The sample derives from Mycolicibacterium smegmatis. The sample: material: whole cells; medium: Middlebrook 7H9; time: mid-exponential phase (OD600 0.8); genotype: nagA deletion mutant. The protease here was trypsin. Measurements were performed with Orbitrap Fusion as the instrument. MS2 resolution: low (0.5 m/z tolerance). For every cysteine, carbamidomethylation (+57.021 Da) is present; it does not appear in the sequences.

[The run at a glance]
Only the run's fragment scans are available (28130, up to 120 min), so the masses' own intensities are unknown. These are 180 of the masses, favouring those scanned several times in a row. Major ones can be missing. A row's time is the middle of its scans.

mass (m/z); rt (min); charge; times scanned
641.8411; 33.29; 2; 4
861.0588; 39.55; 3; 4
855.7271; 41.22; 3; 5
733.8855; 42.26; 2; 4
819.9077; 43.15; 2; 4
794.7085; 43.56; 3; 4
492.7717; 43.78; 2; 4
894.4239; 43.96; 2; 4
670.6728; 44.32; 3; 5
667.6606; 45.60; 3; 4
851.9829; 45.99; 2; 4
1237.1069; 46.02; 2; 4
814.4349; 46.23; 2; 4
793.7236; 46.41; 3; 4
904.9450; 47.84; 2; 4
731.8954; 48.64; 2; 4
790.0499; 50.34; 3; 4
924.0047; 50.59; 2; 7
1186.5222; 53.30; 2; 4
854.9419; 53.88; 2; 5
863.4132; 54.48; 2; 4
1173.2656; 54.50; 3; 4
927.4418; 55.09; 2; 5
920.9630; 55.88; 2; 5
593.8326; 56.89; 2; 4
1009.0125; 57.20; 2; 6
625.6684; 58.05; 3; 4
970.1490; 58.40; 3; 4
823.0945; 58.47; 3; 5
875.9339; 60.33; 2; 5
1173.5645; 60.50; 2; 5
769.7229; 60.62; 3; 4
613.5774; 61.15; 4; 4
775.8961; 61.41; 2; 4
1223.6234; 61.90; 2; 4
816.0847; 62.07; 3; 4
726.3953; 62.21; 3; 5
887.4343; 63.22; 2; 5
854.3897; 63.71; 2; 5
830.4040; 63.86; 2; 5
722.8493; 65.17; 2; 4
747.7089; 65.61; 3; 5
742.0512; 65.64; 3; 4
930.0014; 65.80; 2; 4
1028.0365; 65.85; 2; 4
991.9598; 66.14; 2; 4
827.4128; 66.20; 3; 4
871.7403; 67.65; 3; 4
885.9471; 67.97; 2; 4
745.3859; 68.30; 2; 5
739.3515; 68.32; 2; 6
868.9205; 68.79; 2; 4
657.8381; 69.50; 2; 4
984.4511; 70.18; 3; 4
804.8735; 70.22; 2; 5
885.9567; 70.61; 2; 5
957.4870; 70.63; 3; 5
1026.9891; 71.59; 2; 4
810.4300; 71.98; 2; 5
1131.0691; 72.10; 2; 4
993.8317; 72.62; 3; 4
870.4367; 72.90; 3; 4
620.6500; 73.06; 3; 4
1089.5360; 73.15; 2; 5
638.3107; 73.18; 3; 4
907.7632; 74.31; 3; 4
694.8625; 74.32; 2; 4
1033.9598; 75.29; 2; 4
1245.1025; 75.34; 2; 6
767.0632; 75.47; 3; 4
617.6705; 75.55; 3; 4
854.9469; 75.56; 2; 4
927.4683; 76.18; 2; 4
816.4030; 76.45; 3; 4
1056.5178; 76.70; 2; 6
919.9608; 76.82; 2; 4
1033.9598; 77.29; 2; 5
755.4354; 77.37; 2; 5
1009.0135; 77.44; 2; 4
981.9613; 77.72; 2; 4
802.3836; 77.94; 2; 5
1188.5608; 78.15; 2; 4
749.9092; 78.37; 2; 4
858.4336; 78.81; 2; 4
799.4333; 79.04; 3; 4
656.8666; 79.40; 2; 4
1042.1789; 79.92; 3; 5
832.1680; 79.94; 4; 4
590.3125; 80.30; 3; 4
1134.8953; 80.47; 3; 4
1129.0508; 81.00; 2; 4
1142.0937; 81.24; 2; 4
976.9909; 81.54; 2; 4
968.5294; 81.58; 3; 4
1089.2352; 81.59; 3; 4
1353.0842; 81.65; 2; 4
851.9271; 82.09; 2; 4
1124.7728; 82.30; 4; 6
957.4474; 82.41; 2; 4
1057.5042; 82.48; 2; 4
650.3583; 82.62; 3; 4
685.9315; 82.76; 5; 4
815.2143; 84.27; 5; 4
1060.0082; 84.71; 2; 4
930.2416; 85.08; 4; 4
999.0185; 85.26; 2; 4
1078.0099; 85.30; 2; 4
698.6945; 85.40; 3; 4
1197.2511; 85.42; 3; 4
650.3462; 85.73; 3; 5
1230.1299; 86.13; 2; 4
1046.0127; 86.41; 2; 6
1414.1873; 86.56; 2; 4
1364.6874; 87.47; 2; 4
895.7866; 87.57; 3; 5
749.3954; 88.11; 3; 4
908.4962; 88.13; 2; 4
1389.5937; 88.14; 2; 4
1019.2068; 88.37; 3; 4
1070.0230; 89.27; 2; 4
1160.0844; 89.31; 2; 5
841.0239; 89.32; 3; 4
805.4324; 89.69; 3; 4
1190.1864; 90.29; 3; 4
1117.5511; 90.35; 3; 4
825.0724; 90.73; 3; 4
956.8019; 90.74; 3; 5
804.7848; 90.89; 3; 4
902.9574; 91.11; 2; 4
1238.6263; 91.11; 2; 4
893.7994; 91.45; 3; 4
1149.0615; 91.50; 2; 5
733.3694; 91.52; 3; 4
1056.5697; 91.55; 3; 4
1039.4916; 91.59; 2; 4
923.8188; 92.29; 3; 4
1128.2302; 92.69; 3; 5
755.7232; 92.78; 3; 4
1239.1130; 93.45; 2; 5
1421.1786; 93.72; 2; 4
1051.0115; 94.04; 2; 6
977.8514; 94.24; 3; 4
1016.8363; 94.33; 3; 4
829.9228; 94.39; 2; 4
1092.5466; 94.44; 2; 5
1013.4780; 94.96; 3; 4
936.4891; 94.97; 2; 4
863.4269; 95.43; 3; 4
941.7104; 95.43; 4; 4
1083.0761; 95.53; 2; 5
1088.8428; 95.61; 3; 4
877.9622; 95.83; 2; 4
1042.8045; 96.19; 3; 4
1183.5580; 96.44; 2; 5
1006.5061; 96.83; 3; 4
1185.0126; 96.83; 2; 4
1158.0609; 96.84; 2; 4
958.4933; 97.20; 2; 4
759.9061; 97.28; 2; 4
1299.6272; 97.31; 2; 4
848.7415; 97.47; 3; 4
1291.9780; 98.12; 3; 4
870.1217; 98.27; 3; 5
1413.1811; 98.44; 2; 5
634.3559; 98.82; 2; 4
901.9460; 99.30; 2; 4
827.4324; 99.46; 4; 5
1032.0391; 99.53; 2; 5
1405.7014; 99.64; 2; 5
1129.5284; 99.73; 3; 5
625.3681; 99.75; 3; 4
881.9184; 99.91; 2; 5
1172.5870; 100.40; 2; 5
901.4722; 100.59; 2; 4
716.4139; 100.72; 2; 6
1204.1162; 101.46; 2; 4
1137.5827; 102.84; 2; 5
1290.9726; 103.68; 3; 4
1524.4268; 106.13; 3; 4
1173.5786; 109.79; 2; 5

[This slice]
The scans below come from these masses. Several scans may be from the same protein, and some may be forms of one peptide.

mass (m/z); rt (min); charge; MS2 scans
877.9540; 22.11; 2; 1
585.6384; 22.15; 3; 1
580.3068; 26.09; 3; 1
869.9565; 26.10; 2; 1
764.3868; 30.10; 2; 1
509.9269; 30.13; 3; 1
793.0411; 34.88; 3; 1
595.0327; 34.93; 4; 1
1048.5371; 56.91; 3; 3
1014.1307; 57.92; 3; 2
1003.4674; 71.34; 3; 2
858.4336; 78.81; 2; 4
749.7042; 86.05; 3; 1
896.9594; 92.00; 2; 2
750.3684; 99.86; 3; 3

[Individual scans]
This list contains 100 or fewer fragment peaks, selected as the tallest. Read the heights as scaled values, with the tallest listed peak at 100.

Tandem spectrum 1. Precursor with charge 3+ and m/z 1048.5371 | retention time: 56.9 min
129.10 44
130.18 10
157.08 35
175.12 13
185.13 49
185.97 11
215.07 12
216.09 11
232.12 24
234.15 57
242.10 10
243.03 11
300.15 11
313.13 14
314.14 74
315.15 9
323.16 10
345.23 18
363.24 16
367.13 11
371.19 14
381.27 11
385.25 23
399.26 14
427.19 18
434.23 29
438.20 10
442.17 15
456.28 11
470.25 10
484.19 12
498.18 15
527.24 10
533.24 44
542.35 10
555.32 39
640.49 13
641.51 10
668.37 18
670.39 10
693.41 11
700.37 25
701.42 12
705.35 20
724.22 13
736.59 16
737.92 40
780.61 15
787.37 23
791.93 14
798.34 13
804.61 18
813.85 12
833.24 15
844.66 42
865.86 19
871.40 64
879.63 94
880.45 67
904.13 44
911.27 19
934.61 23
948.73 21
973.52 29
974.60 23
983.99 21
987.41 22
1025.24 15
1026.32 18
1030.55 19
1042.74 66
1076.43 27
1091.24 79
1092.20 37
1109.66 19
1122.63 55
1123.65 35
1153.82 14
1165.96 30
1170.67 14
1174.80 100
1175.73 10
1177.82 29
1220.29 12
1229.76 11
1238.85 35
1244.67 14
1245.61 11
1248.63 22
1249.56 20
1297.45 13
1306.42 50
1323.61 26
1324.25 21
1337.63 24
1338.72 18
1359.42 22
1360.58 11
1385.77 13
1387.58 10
Best hit: AIELAGLKPTDIDHVNAHATGTNVGDVAESK
P(correct): 99%
Other possibilities: none close
Annotation:
y23²⁺ 1174.80
b3 314.14
parent-H2O³⁺ 1042.74
y2 234.15
b26²⁺ 1306.42
b2 185.13
y5 533.24
y18²⁺ 904.13
y1-H2O 129.10
b16²⁺ 844.66
b14²⁺ 737.92
b6 555.32
a2 157.08
y24²⁺ 1238.85
y4 434.23
y11 1076.43
y26²⁺ 1323.61
y8-NH3 or b15²⁺ 787.37
y27²⁺ 1359.42
y13 1248.63
b18²⁺ 948.73
b19²⁺ 983.99
y7 705.35
y13 isotope 1249.56
b11 1109.66
y3-H2O 345.23
b4 427.19
b7 668.37
y3 363.24
b23²⁺ 1170.67
y14 1385.77
b24²⁺ 1220.29
y14²⁺ 693.41
a5 470.25

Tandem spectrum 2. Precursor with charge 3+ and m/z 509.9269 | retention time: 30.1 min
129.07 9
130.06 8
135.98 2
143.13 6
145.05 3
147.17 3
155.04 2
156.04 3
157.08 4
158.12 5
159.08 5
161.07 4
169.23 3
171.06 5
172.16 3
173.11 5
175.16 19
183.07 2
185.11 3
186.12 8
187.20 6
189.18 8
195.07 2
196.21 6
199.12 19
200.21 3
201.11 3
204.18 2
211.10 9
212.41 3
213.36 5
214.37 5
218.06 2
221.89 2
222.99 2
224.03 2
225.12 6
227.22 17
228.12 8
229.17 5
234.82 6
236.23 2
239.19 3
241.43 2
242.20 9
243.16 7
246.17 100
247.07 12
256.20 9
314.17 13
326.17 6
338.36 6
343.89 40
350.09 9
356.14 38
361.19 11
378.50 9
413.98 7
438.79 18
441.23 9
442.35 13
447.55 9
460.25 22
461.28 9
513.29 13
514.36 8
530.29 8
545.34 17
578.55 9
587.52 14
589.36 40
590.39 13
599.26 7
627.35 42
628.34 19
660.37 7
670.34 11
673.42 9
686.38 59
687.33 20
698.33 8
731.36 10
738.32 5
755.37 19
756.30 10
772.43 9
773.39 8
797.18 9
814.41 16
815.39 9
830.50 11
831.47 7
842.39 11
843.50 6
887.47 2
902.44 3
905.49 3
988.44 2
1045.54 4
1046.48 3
Best hit: RVWANAGSPEVDAR
P(correct): 99%
Other possibilities: none close
Annotation:
y2 246.17
y6 686.38
b5 627.35
y5 589.36
y6²⁺ 343.89
y4 460.25
y6 isotope 687.33
b5 isotope 628.34
y1 175.16
b7 755.37
b5²⁺ 314.17
y5 isotope 590.39
b4 513.29
b8 842.39
y3 361.19
y8 830.50
b7 isotope 756.30
a1 or b2²⁺ 129.07
b2 256.20
y4 isotope 461.28
b7²⁺ or y7-H2O²⁺ 378.50
b6 698.33
y8 isotope 831.47
b8 isotope 843.50
y1-NH3 158.12
y1-H2O 157.08
b2-NH3 239.19

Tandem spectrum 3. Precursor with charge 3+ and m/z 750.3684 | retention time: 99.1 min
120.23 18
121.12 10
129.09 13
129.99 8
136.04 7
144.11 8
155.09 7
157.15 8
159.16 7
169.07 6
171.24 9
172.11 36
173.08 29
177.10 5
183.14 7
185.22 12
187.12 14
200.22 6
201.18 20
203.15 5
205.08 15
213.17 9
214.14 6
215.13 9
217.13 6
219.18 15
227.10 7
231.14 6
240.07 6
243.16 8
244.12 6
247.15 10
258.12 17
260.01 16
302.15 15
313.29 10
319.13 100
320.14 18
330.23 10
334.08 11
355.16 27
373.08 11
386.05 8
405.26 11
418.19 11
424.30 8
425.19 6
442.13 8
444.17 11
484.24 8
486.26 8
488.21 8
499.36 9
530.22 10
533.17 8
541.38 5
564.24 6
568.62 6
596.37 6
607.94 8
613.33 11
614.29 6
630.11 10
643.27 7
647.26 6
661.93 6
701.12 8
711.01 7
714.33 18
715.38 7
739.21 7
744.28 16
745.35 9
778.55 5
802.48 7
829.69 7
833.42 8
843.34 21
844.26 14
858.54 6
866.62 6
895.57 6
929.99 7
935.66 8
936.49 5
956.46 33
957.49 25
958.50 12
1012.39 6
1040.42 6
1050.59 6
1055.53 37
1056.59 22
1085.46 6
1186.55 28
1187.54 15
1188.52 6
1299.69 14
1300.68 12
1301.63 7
Best hit: NGFVFGEAGALMVIETEEHAK
P(correct): 99%
Other possibilities: none close
Annotation:
b3 319.13
y9 1055.53
b2 172.11
y8 956.46
y10 1186.55
y3 355.16
y8 isotope 957.49
y9 isotope 1056.59
y7 843.34
y6 714.33
b3-NH3 302.15
y10 isotope 1187.54
y11 1299.69
y7 isotope 844.26
y1-H2O 129.09
y11 isotope 1300.68
b4 418.19
y5 613.33
y4 484.24
a2 144.11
b2-NH3 155.09
y6 isotope 715.38
b13²⁺ 647.26
y2-H2O 200.22

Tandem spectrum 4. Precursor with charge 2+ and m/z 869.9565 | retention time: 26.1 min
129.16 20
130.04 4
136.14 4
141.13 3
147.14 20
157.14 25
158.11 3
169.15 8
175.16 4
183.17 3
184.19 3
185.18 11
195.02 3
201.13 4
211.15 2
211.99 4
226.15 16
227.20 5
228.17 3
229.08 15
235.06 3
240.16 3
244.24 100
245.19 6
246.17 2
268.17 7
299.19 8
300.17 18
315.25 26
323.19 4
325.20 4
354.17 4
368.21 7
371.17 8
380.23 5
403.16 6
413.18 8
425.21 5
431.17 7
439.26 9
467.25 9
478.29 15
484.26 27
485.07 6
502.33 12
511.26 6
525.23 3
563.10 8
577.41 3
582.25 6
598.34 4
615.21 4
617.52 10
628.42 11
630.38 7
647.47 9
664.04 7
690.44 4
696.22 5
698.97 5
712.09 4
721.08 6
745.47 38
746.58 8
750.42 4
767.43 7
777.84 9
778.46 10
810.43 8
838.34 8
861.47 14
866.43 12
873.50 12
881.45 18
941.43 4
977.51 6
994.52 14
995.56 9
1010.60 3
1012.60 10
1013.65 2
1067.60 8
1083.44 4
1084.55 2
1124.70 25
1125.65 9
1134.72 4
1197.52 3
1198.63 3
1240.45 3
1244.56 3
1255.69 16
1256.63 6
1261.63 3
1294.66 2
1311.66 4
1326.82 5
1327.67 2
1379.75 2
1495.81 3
Best hit: AINNAMGGHKPAVYAPK
P(correct): 99%
Other possibilities: none close
Annotation:
y2 244.24
y7 745.47
b5 484.26
y3 315.25
a2 157.14
y11 1124.70
y1 147.14
y1-H2O 129.16
y12 1255.69
y2-H2O 226.15
y4 478.29
b10 994.52
b9 866.43
y8 873.50
b2 185.18
y12²⁺ 628.42
y11 isotope 1125.65
y15²⁺ 777.84
b5-NH3 467.25
b10 isotope 995.56
y7 isotope 746.58
b3 299.19
y10 1067.60
b4 413.18
y6-H2O 630.38
b5 isotope 485.07
y12 isotope 1256.63
b10-NH3 977.51
y13 1326.82
b6-NH3 598.34
immonium Y 136.14
y5 577.41
b13 1261.63
y9 1010.60
b15 1495.81
b13-NH3 1244.56
y13 isotope 1327.67

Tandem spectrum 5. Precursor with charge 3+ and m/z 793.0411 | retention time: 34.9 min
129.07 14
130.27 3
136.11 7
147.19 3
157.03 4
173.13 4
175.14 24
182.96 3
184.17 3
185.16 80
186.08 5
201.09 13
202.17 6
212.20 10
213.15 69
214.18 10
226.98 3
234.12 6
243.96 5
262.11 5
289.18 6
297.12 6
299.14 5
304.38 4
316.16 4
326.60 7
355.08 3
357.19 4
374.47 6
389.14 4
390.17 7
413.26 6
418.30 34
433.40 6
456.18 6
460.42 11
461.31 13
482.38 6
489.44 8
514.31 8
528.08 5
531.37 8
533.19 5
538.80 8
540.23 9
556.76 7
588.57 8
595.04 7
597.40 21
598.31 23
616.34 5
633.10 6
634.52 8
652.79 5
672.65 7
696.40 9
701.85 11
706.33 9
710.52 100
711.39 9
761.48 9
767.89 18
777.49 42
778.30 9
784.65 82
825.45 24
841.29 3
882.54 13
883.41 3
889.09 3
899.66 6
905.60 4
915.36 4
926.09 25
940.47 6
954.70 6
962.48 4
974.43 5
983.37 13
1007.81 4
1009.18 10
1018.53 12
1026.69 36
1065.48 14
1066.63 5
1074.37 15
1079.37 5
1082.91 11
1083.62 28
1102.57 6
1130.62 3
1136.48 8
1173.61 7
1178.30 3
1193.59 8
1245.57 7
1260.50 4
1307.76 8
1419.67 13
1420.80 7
Best hit: IVLSNSNDDPEGACKPFDKDR
P(correct): 99%
Other possibilities: none close
Annotation:
y12²⁺ 710.52
a2 185.16
b2 213.15
y6 777.49
y18²⁺ 1026.69
y3 418.30
y16²⁺ 926.09
b8-H2O or y14²⁺ 825.45
y1 175.14
y10²⁺ 597.40
y13²⁺ 767.89
y8 1065.48
y17²⁺ 983.37
y15²⁺ 882.54
y12 1419.67
y19²⁺ 1082.91
y6 isotope 778.30
y9 1136.48
y10 1193.59
y12 isotope 1420.80
b4 413.26
b9-H2O 940.47
y8 isotope 1066.63
y7 905.60

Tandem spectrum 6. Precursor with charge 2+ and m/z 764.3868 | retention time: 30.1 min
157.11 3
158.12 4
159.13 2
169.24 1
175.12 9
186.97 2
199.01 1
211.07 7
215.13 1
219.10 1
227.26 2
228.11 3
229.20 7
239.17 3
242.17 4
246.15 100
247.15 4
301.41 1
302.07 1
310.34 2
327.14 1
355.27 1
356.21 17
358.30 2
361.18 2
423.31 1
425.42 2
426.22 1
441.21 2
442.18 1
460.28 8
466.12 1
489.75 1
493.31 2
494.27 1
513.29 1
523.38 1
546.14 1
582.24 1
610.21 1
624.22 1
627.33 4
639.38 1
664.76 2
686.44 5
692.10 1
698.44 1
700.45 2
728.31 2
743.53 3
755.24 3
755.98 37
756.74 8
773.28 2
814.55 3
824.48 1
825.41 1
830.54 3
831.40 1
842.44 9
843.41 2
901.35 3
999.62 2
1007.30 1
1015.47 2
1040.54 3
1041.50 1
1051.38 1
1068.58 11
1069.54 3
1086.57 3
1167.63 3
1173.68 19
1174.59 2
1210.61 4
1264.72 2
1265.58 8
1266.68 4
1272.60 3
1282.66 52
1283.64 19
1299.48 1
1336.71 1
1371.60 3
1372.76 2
The same neutral mass as scan 2, in a different charge state and at about the same time. The peaks in common include scan 2's b5, b8, y1, y2, y3, y4 and y8.
Best hit: RVWANAGSPEVDAR
P(correct): 99%
Other possibilities: none close
Annotation:
y2 246.15
b12 1282.66
b12 isotope 1283.64
b10 1068.58
y1 175.12
b8 842.44
b12-NH3 1265.58
y4 460.28
y2-NH3 229.20
b12-NH3 isotope 1266.68
y1-NH3 158.12
b5 627.33
y12 1272.60
a10 1040.54
b11 1167.63
y13 1371.60
y8 830.54
y1-H2O 157.11
y9 901.35
y11 1086.57
b2-NH3 239.17
y13 isotope 1372.76
y7 773.28
y10 1015.47
immonium W 159.13
y3 361.18
b8 isotope 843.41
y8 isotope 831.40

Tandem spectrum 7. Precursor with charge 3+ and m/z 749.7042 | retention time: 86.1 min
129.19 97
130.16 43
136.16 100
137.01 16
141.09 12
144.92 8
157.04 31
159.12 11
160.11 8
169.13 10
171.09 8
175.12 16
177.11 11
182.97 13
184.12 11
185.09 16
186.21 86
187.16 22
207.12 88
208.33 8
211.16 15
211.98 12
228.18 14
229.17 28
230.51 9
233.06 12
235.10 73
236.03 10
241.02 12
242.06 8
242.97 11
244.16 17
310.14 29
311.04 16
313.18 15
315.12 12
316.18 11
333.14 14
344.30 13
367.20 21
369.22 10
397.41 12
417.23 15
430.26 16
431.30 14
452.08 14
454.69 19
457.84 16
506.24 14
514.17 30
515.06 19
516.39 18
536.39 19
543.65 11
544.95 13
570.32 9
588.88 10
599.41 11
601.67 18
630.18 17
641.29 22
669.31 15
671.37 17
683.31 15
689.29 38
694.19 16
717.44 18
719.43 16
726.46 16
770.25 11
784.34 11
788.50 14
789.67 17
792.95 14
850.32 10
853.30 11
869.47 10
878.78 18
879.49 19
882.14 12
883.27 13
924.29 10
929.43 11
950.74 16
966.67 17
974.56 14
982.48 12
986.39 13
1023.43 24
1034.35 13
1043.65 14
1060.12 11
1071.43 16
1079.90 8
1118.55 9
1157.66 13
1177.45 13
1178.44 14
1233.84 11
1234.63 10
Best hit: YAINNSFGFGGHNVALAFGKY
P(correct): 98%
Other possibilities: none close
Annotation:
immonium Y 136.16
a2 207.12
b2 235.10
y4 514.17
y2 310.14
y3 367.20
b10²⁺ 536.39
y14²⁺ 719.43
y18²⁺ 950.74
b10 1071.43
y15²⁺ 792.95
y9 982.48
b8-NH3 or y8-H2O 850.32
y11²⁺ 588.88

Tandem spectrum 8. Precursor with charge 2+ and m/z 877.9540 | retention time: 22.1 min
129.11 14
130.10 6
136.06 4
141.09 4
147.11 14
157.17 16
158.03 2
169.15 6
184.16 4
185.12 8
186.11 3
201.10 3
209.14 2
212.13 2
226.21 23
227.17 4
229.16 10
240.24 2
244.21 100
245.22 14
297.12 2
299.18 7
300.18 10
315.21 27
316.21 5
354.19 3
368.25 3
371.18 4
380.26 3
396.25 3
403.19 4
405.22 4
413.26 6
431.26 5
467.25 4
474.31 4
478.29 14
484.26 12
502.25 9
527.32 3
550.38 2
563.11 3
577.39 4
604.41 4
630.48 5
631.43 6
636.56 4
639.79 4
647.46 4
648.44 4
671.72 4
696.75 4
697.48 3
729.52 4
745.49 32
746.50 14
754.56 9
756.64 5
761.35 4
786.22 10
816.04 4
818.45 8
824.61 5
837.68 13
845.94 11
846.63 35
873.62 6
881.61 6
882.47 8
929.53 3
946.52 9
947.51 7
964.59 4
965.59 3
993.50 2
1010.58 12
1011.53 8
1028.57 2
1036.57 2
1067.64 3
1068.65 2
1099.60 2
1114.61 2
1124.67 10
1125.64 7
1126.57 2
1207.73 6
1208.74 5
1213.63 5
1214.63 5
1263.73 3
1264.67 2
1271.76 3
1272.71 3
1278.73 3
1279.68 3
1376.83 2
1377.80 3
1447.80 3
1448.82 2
Compared with scan 4, the neutral mass is about 15.99 Da heavier. The peaks in common include scan 4's y3, y4, y5, y7, y8, y9, y10 and y11. Moved by the same mass, divided by the ion's charge: scan 4's b9 to 882.47, y12 to 1271.76, y15²⁺ to 786.22.
Best hit: AINNAM[Oxidation]GGHKPAVYAPK
P(correct): 99%
Other possibilities: none close
Annotation:
y2 244.21
y7 745.49
y3 315.21
y2-H2O 226.21
a2 157.17
y1 147.11
y4 478.29
y7 isotope 746.50
y1-H2O 129.11
b5 484.26
y9 1010.58
y11 1124.67
y15²⁺ 786.22
y9 isotope 1011.53
b2 185.12
b9 882.47
b3 299.18
y11 isotope 1125.64
y8 873.62
b4 413.26
y6 648.44
b5-NH3 467.25
y5 577.39
immonium Y 136.06
b4-NH3 396.25
y12 1271.76
y10 1067.64
y10 isotope 1068.65

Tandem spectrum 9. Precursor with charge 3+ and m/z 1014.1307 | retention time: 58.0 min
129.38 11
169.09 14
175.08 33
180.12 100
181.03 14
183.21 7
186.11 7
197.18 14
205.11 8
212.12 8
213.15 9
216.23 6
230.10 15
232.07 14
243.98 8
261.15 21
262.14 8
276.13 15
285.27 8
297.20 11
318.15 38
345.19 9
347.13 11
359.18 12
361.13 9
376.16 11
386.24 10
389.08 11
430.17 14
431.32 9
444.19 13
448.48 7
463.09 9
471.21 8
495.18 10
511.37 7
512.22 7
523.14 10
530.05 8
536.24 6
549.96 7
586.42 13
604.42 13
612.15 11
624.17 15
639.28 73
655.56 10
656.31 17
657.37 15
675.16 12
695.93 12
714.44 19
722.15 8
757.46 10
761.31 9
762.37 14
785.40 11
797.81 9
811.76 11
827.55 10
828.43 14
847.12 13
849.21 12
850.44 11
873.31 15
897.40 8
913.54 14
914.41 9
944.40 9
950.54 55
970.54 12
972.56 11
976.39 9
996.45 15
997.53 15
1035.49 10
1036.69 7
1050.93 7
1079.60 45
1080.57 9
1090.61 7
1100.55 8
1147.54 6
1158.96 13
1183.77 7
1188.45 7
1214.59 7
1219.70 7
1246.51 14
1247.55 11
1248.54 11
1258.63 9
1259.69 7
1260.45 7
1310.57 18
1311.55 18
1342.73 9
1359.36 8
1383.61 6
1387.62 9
Best hit: LM[Oxidation]GASVTSDGYHIVAPDPNGEQAGYAM[Oxidation]TR
P(correct): 98%
Other possibilities: none close
Annotation:
y5-H2O 639.28
b3 318.15
y1 175.08
b2 261.15
y6 714.44
y12 isotope 1311.55
y12 1310.57
y2 276.13
y8 913.54
y16²⁺ 847.12
y7 785.40
y15²⁺ 797.81
y3²⁺ 212.12
b27²⁺ 1383.61

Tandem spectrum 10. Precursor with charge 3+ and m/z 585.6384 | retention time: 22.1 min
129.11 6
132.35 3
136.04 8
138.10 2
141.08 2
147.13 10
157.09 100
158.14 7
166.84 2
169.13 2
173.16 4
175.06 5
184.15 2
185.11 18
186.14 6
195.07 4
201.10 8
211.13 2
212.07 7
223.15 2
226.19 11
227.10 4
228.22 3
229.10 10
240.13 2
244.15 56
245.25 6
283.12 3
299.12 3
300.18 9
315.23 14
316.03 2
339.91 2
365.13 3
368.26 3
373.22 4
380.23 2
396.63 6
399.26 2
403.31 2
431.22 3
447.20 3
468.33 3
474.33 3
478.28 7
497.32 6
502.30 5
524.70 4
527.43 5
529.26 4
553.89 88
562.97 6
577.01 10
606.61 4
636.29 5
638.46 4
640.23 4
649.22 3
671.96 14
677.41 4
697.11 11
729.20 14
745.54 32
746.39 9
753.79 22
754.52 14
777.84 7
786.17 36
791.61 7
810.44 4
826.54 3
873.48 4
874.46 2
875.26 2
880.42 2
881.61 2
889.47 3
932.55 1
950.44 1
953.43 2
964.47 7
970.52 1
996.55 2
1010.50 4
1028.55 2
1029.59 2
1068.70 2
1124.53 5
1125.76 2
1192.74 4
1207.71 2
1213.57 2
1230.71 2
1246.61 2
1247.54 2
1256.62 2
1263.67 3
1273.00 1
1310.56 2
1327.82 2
The same neutral mass as scan 8, at another charge and at about the same time. Shared peaks include that scan's b3, y1, y2, y3, y4, y7, y8 and y15²⁺.
Best hit: AINNAM[Oxidation]GGHKPAVYAPK
P(correct): 99%
Other possibilities: none close
Annotation:
a2 157.09
b11²⁺ or y11-H2O²⁺ 553.89
y2 244.15
y15²⁺ 786.17
y7 745.54
b2 185.11
y14²⁺ 729.20
y3 315.23
y13²⁺ 671.96
y2-H2O 226.19
y1 147.13
y7 isotope 746.39
immonium Y 136.04
y4 478.28
y1-H2O 129.11
y11²⁺ 562.97
y8 873.48
b3 299.12
y8 isotope 874.46

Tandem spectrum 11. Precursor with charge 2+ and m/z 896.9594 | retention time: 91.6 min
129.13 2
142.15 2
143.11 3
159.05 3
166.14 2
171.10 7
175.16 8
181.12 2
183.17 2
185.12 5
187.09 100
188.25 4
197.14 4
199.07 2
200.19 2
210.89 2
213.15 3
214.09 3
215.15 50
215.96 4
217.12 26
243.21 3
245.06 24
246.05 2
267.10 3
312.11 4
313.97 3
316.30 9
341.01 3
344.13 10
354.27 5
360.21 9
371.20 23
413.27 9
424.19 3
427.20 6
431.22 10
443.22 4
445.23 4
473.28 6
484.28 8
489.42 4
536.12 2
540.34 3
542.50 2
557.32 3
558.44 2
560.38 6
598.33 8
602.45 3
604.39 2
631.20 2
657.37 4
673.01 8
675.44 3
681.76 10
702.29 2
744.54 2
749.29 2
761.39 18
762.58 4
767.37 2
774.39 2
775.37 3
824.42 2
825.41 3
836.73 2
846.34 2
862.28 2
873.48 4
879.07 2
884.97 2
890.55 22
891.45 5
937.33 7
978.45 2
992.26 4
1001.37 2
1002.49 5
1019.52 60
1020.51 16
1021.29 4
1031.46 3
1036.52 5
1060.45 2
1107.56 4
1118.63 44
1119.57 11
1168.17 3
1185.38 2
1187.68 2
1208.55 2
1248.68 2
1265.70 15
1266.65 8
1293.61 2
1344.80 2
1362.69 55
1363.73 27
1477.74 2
Best hit: TLTDPFVEEYNLPVR
P(correct): 99%
Other possibilities: none close
Annotation:
a2 187.09
y8 1019.52
y11 1362.69
b2 215.15
y9 1118.63
y11 isotope 1363.73
y3 371.20
y7 890.55
y6 761.39
y8 isotope 1020.51
y10 1265.70
y9 isotope 1119.57
y11²⁺ 681.76
b4 431.22
b4-H2O 413.27
b3 316.30
y4 484.28
y5 598.33
y10 isotope 1266.65
y1 175.16
y7 isotope 891.45
y8-NH3 1002.49
y3-NH3 354.27
b2-H2O 197.14
b6-H2O 657.37
y7-NH3 873.48
y6 isotope 762.58
b6 675.44
b7 774.39
y12 1477.74

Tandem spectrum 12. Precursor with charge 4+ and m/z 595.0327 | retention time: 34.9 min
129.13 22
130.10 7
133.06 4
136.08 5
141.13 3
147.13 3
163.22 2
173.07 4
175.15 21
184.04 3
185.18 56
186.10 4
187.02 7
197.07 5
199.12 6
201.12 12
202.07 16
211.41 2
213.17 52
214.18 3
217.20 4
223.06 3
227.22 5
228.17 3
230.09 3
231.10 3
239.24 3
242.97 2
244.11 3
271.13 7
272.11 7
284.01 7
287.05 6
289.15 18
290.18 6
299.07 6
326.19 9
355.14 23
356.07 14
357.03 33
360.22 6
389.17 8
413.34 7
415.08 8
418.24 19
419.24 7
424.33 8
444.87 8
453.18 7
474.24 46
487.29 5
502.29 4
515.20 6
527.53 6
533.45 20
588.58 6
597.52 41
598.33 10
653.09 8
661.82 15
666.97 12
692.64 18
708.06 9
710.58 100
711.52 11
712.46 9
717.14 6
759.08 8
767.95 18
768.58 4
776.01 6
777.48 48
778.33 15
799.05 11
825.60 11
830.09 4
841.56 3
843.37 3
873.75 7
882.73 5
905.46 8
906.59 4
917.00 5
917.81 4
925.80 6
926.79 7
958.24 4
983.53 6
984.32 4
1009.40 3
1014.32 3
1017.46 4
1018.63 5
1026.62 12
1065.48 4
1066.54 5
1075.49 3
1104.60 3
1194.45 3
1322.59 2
The same neutral mass as scan 5, in a different charge state and at about the same time. Recurring here: scan 5's y3, y6, y7, y8, y10²⁺, y12²⁺, y13²⁺ and y18²⁺.
Best hit: IVLSNSNDDPEGACKPFDKDR
P(correct): 99%
Other possibilities: none close
Annotation:
y12²⁺ 710.58
a2 185.18
b2 213.17
y6 777.48
y12³⁺ 474.24
y10²⁺ 597.52
y1 175.15
y8²⁺ or y4 533.45
y3 418.24
y13²⁺ 767.95
y11²⁺ 661.82
y6 isotope 778.33
y18²⁺ 1026.62
y14²⁺ 825.60
b3 326.19
y7 905.46
y13-H2O²⁺ 759.08
y6²⁺ 389.17
y3 isotope 419.24
b4 413.34
y7 isotope 906.59
y8 1065.48
b8 843.37
y11 1322.59

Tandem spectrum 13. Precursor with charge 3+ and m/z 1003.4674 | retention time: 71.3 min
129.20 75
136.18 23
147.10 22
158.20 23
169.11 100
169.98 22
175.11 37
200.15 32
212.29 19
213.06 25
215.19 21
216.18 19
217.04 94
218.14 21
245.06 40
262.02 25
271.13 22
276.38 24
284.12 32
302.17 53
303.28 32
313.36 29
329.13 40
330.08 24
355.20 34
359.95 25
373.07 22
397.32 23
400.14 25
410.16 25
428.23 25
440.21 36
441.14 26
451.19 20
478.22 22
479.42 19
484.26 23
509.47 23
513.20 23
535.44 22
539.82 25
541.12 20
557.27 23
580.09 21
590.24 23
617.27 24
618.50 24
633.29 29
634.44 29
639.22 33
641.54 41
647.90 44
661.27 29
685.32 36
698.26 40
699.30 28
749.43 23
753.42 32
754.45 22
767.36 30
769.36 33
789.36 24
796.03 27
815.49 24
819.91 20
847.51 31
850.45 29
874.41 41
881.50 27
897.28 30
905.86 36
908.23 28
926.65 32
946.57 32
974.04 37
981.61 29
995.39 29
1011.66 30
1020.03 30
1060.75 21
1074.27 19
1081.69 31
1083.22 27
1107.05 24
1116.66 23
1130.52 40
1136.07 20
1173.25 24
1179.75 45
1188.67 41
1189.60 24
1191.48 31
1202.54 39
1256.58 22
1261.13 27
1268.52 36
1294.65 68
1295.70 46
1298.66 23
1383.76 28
Best hit: LMGASVTSDGYHIVAPDPNGEQAGYAMTR
P(correct): 99%
Other possibilities: none close
Annotation:
a2 217.04
y12 1294.65
b3 302.17
y12 isotope 1295.70
y12²⁺ 647.90
y5 641.54
y6 698.26
b2 245.06
y1 175.11
b4-H2O 355.20
y7 769.36
b3-H2O 284.12
y8 897.28
y15²⁺ 789.36
immonium Y 136.18
y4 478.22
b4 373.07
y20²⁺ 1074.27

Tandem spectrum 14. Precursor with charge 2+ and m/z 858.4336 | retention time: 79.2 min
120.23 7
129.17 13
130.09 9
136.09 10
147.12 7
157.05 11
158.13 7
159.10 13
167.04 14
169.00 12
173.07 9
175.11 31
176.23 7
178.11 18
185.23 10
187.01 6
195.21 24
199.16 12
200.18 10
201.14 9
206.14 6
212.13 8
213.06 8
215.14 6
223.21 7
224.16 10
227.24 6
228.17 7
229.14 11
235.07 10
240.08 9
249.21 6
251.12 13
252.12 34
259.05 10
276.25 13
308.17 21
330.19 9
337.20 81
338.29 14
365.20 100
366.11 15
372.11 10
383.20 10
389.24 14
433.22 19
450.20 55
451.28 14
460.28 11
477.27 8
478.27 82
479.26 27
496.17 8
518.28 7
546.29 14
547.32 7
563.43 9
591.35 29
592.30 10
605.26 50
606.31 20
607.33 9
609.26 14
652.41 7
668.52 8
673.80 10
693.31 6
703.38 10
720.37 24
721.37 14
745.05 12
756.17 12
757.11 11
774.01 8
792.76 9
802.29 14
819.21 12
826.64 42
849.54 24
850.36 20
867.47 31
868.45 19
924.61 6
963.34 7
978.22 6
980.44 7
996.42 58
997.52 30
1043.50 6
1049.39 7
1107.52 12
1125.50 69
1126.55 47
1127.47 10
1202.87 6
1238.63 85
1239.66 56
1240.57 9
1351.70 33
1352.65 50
Best hit: IGGHLLEEFDSELTR
P(correct): 99%
Other possibilities: none close
Annotation:
b4 365.20
y10 1238.63
b5 478.27
a4 337.20
y9 1125.50
y8 996.42
y10 isotope 1239.66
y5 605.26
y9 isotope 1126.55
y11 1351.70
y7 867.47
y1 175.11
y8 isotope 997.52
b6 591.35
b5 isotope 479.26
y6 or b7 720.37
y5 isotope 606.31
y7 isotope 868.45
b4 isotope 366.11
y3 389.24
y2 276.25
y9-H2O 1107.52
y12²⁺ 745.05
b5-H2O 460.28
y1-H2O 157.05
b6 isotope 592.30
y9²⁺ or a6 563.43
b3 228.17
immonium F 120.23
y4 518.28

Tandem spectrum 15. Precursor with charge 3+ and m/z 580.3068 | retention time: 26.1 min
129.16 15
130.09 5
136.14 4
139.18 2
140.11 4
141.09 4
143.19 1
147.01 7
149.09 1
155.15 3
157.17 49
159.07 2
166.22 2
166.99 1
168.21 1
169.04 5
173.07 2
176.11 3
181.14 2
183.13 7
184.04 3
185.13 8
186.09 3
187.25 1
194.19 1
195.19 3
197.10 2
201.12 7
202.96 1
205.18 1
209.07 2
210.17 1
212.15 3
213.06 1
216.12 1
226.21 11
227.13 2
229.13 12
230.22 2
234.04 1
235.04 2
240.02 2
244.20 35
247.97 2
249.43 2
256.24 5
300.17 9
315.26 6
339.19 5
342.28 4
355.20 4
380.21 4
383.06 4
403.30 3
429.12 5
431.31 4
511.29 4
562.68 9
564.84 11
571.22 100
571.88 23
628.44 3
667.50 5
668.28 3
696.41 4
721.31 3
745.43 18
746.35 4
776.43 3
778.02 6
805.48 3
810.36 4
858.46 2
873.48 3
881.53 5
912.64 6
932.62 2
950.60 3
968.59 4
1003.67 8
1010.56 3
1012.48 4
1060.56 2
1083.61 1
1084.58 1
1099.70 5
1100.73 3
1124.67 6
Same neutral mass as scan 4, at another charge and at about the same time. The peaks in common include that scan's y2, y3, y7, y8, y9, y11, y12²⁺ and y15²⁺.
Best hit: AINNAMGGHKPAVYAPK
P(correct): 99%
Other possibilities: none close
Annotation:
a2 157.17
y2 244.20
y7 745.43
y1-H2O 129.16
y2-H2O 226.21
y11²⁺ 562.68
b2 185.13
y11 1124.67
y3 315.26
y15²⁺ 778.02
y7 isotope 746.35
immonium Y 136.14
y12²⁺ 628.44
y8 873.48
y9 1010.56

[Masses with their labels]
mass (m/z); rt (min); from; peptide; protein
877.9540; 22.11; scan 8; AINNAM[Oxidation]GGHKPAVYAPK; 3-oxoacyl-[acyl-carrier-protein] synthase 2 (A0R0B5)
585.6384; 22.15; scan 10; AINNAM[Oxidation]GGHKPAVYAPK; 3-oxoacyl-[acyl-carrier-protein] synthase 2 (A0R0B5)
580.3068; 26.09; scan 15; AINNAMGGHKPAVYAPK; 3-oxoacyl-[acyl-carrier-protein] synthase 2 (A0R0B5)
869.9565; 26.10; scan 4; AINNAMGGHKPAVYAPK; 3-oxoacyl-[acyl-carrier-protein] synthase 2 (A0R0B5)
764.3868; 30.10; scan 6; RVWANAGSPEVDAR; 3-oxoacyl-[acyl-carrier-protein] synthase 2 (A0R0B5)
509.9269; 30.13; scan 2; RVWANAGSPEVDAR; 3-oxoacyl-[acyl-carrier-protein] synthase 2 (A0R0B5)
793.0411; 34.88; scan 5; IVLSNSNDDPEGACKPFDKDR; 3-oxoacyl-[acyl-carrier-protein] synthase 2 (A0R0B5)
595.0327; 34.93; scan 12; IVLSNSNDDPEGACKPFDKDR; 3-oxoacyl-[acyl-carrier-protein] synthase 2 (A0R0B5)
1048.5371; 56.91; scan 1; AIELAGLKPTDIDHVNAHATGTNVGDVAESK; 3-oxoacyl-[acyl-carrier-protein] synthase 2 (A0R0B5)
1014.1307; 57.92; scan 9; LM[Oxidation]GASVTSDGYHIVAPDPNGEQAGYAM[Oxidation]TR; 3-oxoacyl-[acyl-carrier-protein] synthase 2 (A0R0B5)
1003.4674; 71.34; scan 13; LMGASVTSDGYHIVAPDPNGEQAGYAMTR; 3-oxoacyl-[acyl-carrier-protein] synthase 2 (A0R0B5)
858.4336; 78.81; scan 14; IGGHLLEEFDSELTR; 3-oxoacyl-[acyl-carrier-protein] synthase 2 (A0R0B5)
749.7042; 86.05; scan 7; YAINNSFGFGGHNVALAFGKY; 3-oxoacyl-[acyl-carrier-protein] synthase 2 (A0R0B5)
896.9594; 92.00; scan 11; TLTDPFVEEYNLPVR; 3-oxoacyl-[acyl-carrier-protein] synthase 2 (A0R0B5)
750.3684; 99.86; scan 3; NGFVFGEAGALMVIETEEHAK; 3-oxoacyl-[acyl-carrier-protein] synthase 2 (A0R0B5)

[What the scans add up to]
- Scans 1, 2, 3, 4, 5, 6, 7, 8, 9, 10, 11, 12, 13, 14 and 15: 9 peptides of 3-oxoacyl-[acyl-carrier-protein] synthase 2 (MSMEG_4328, A0R0B5). These scans cover residues 44-73, 92-105, 214-255, 265-341 and 397-417 of its 417 residues.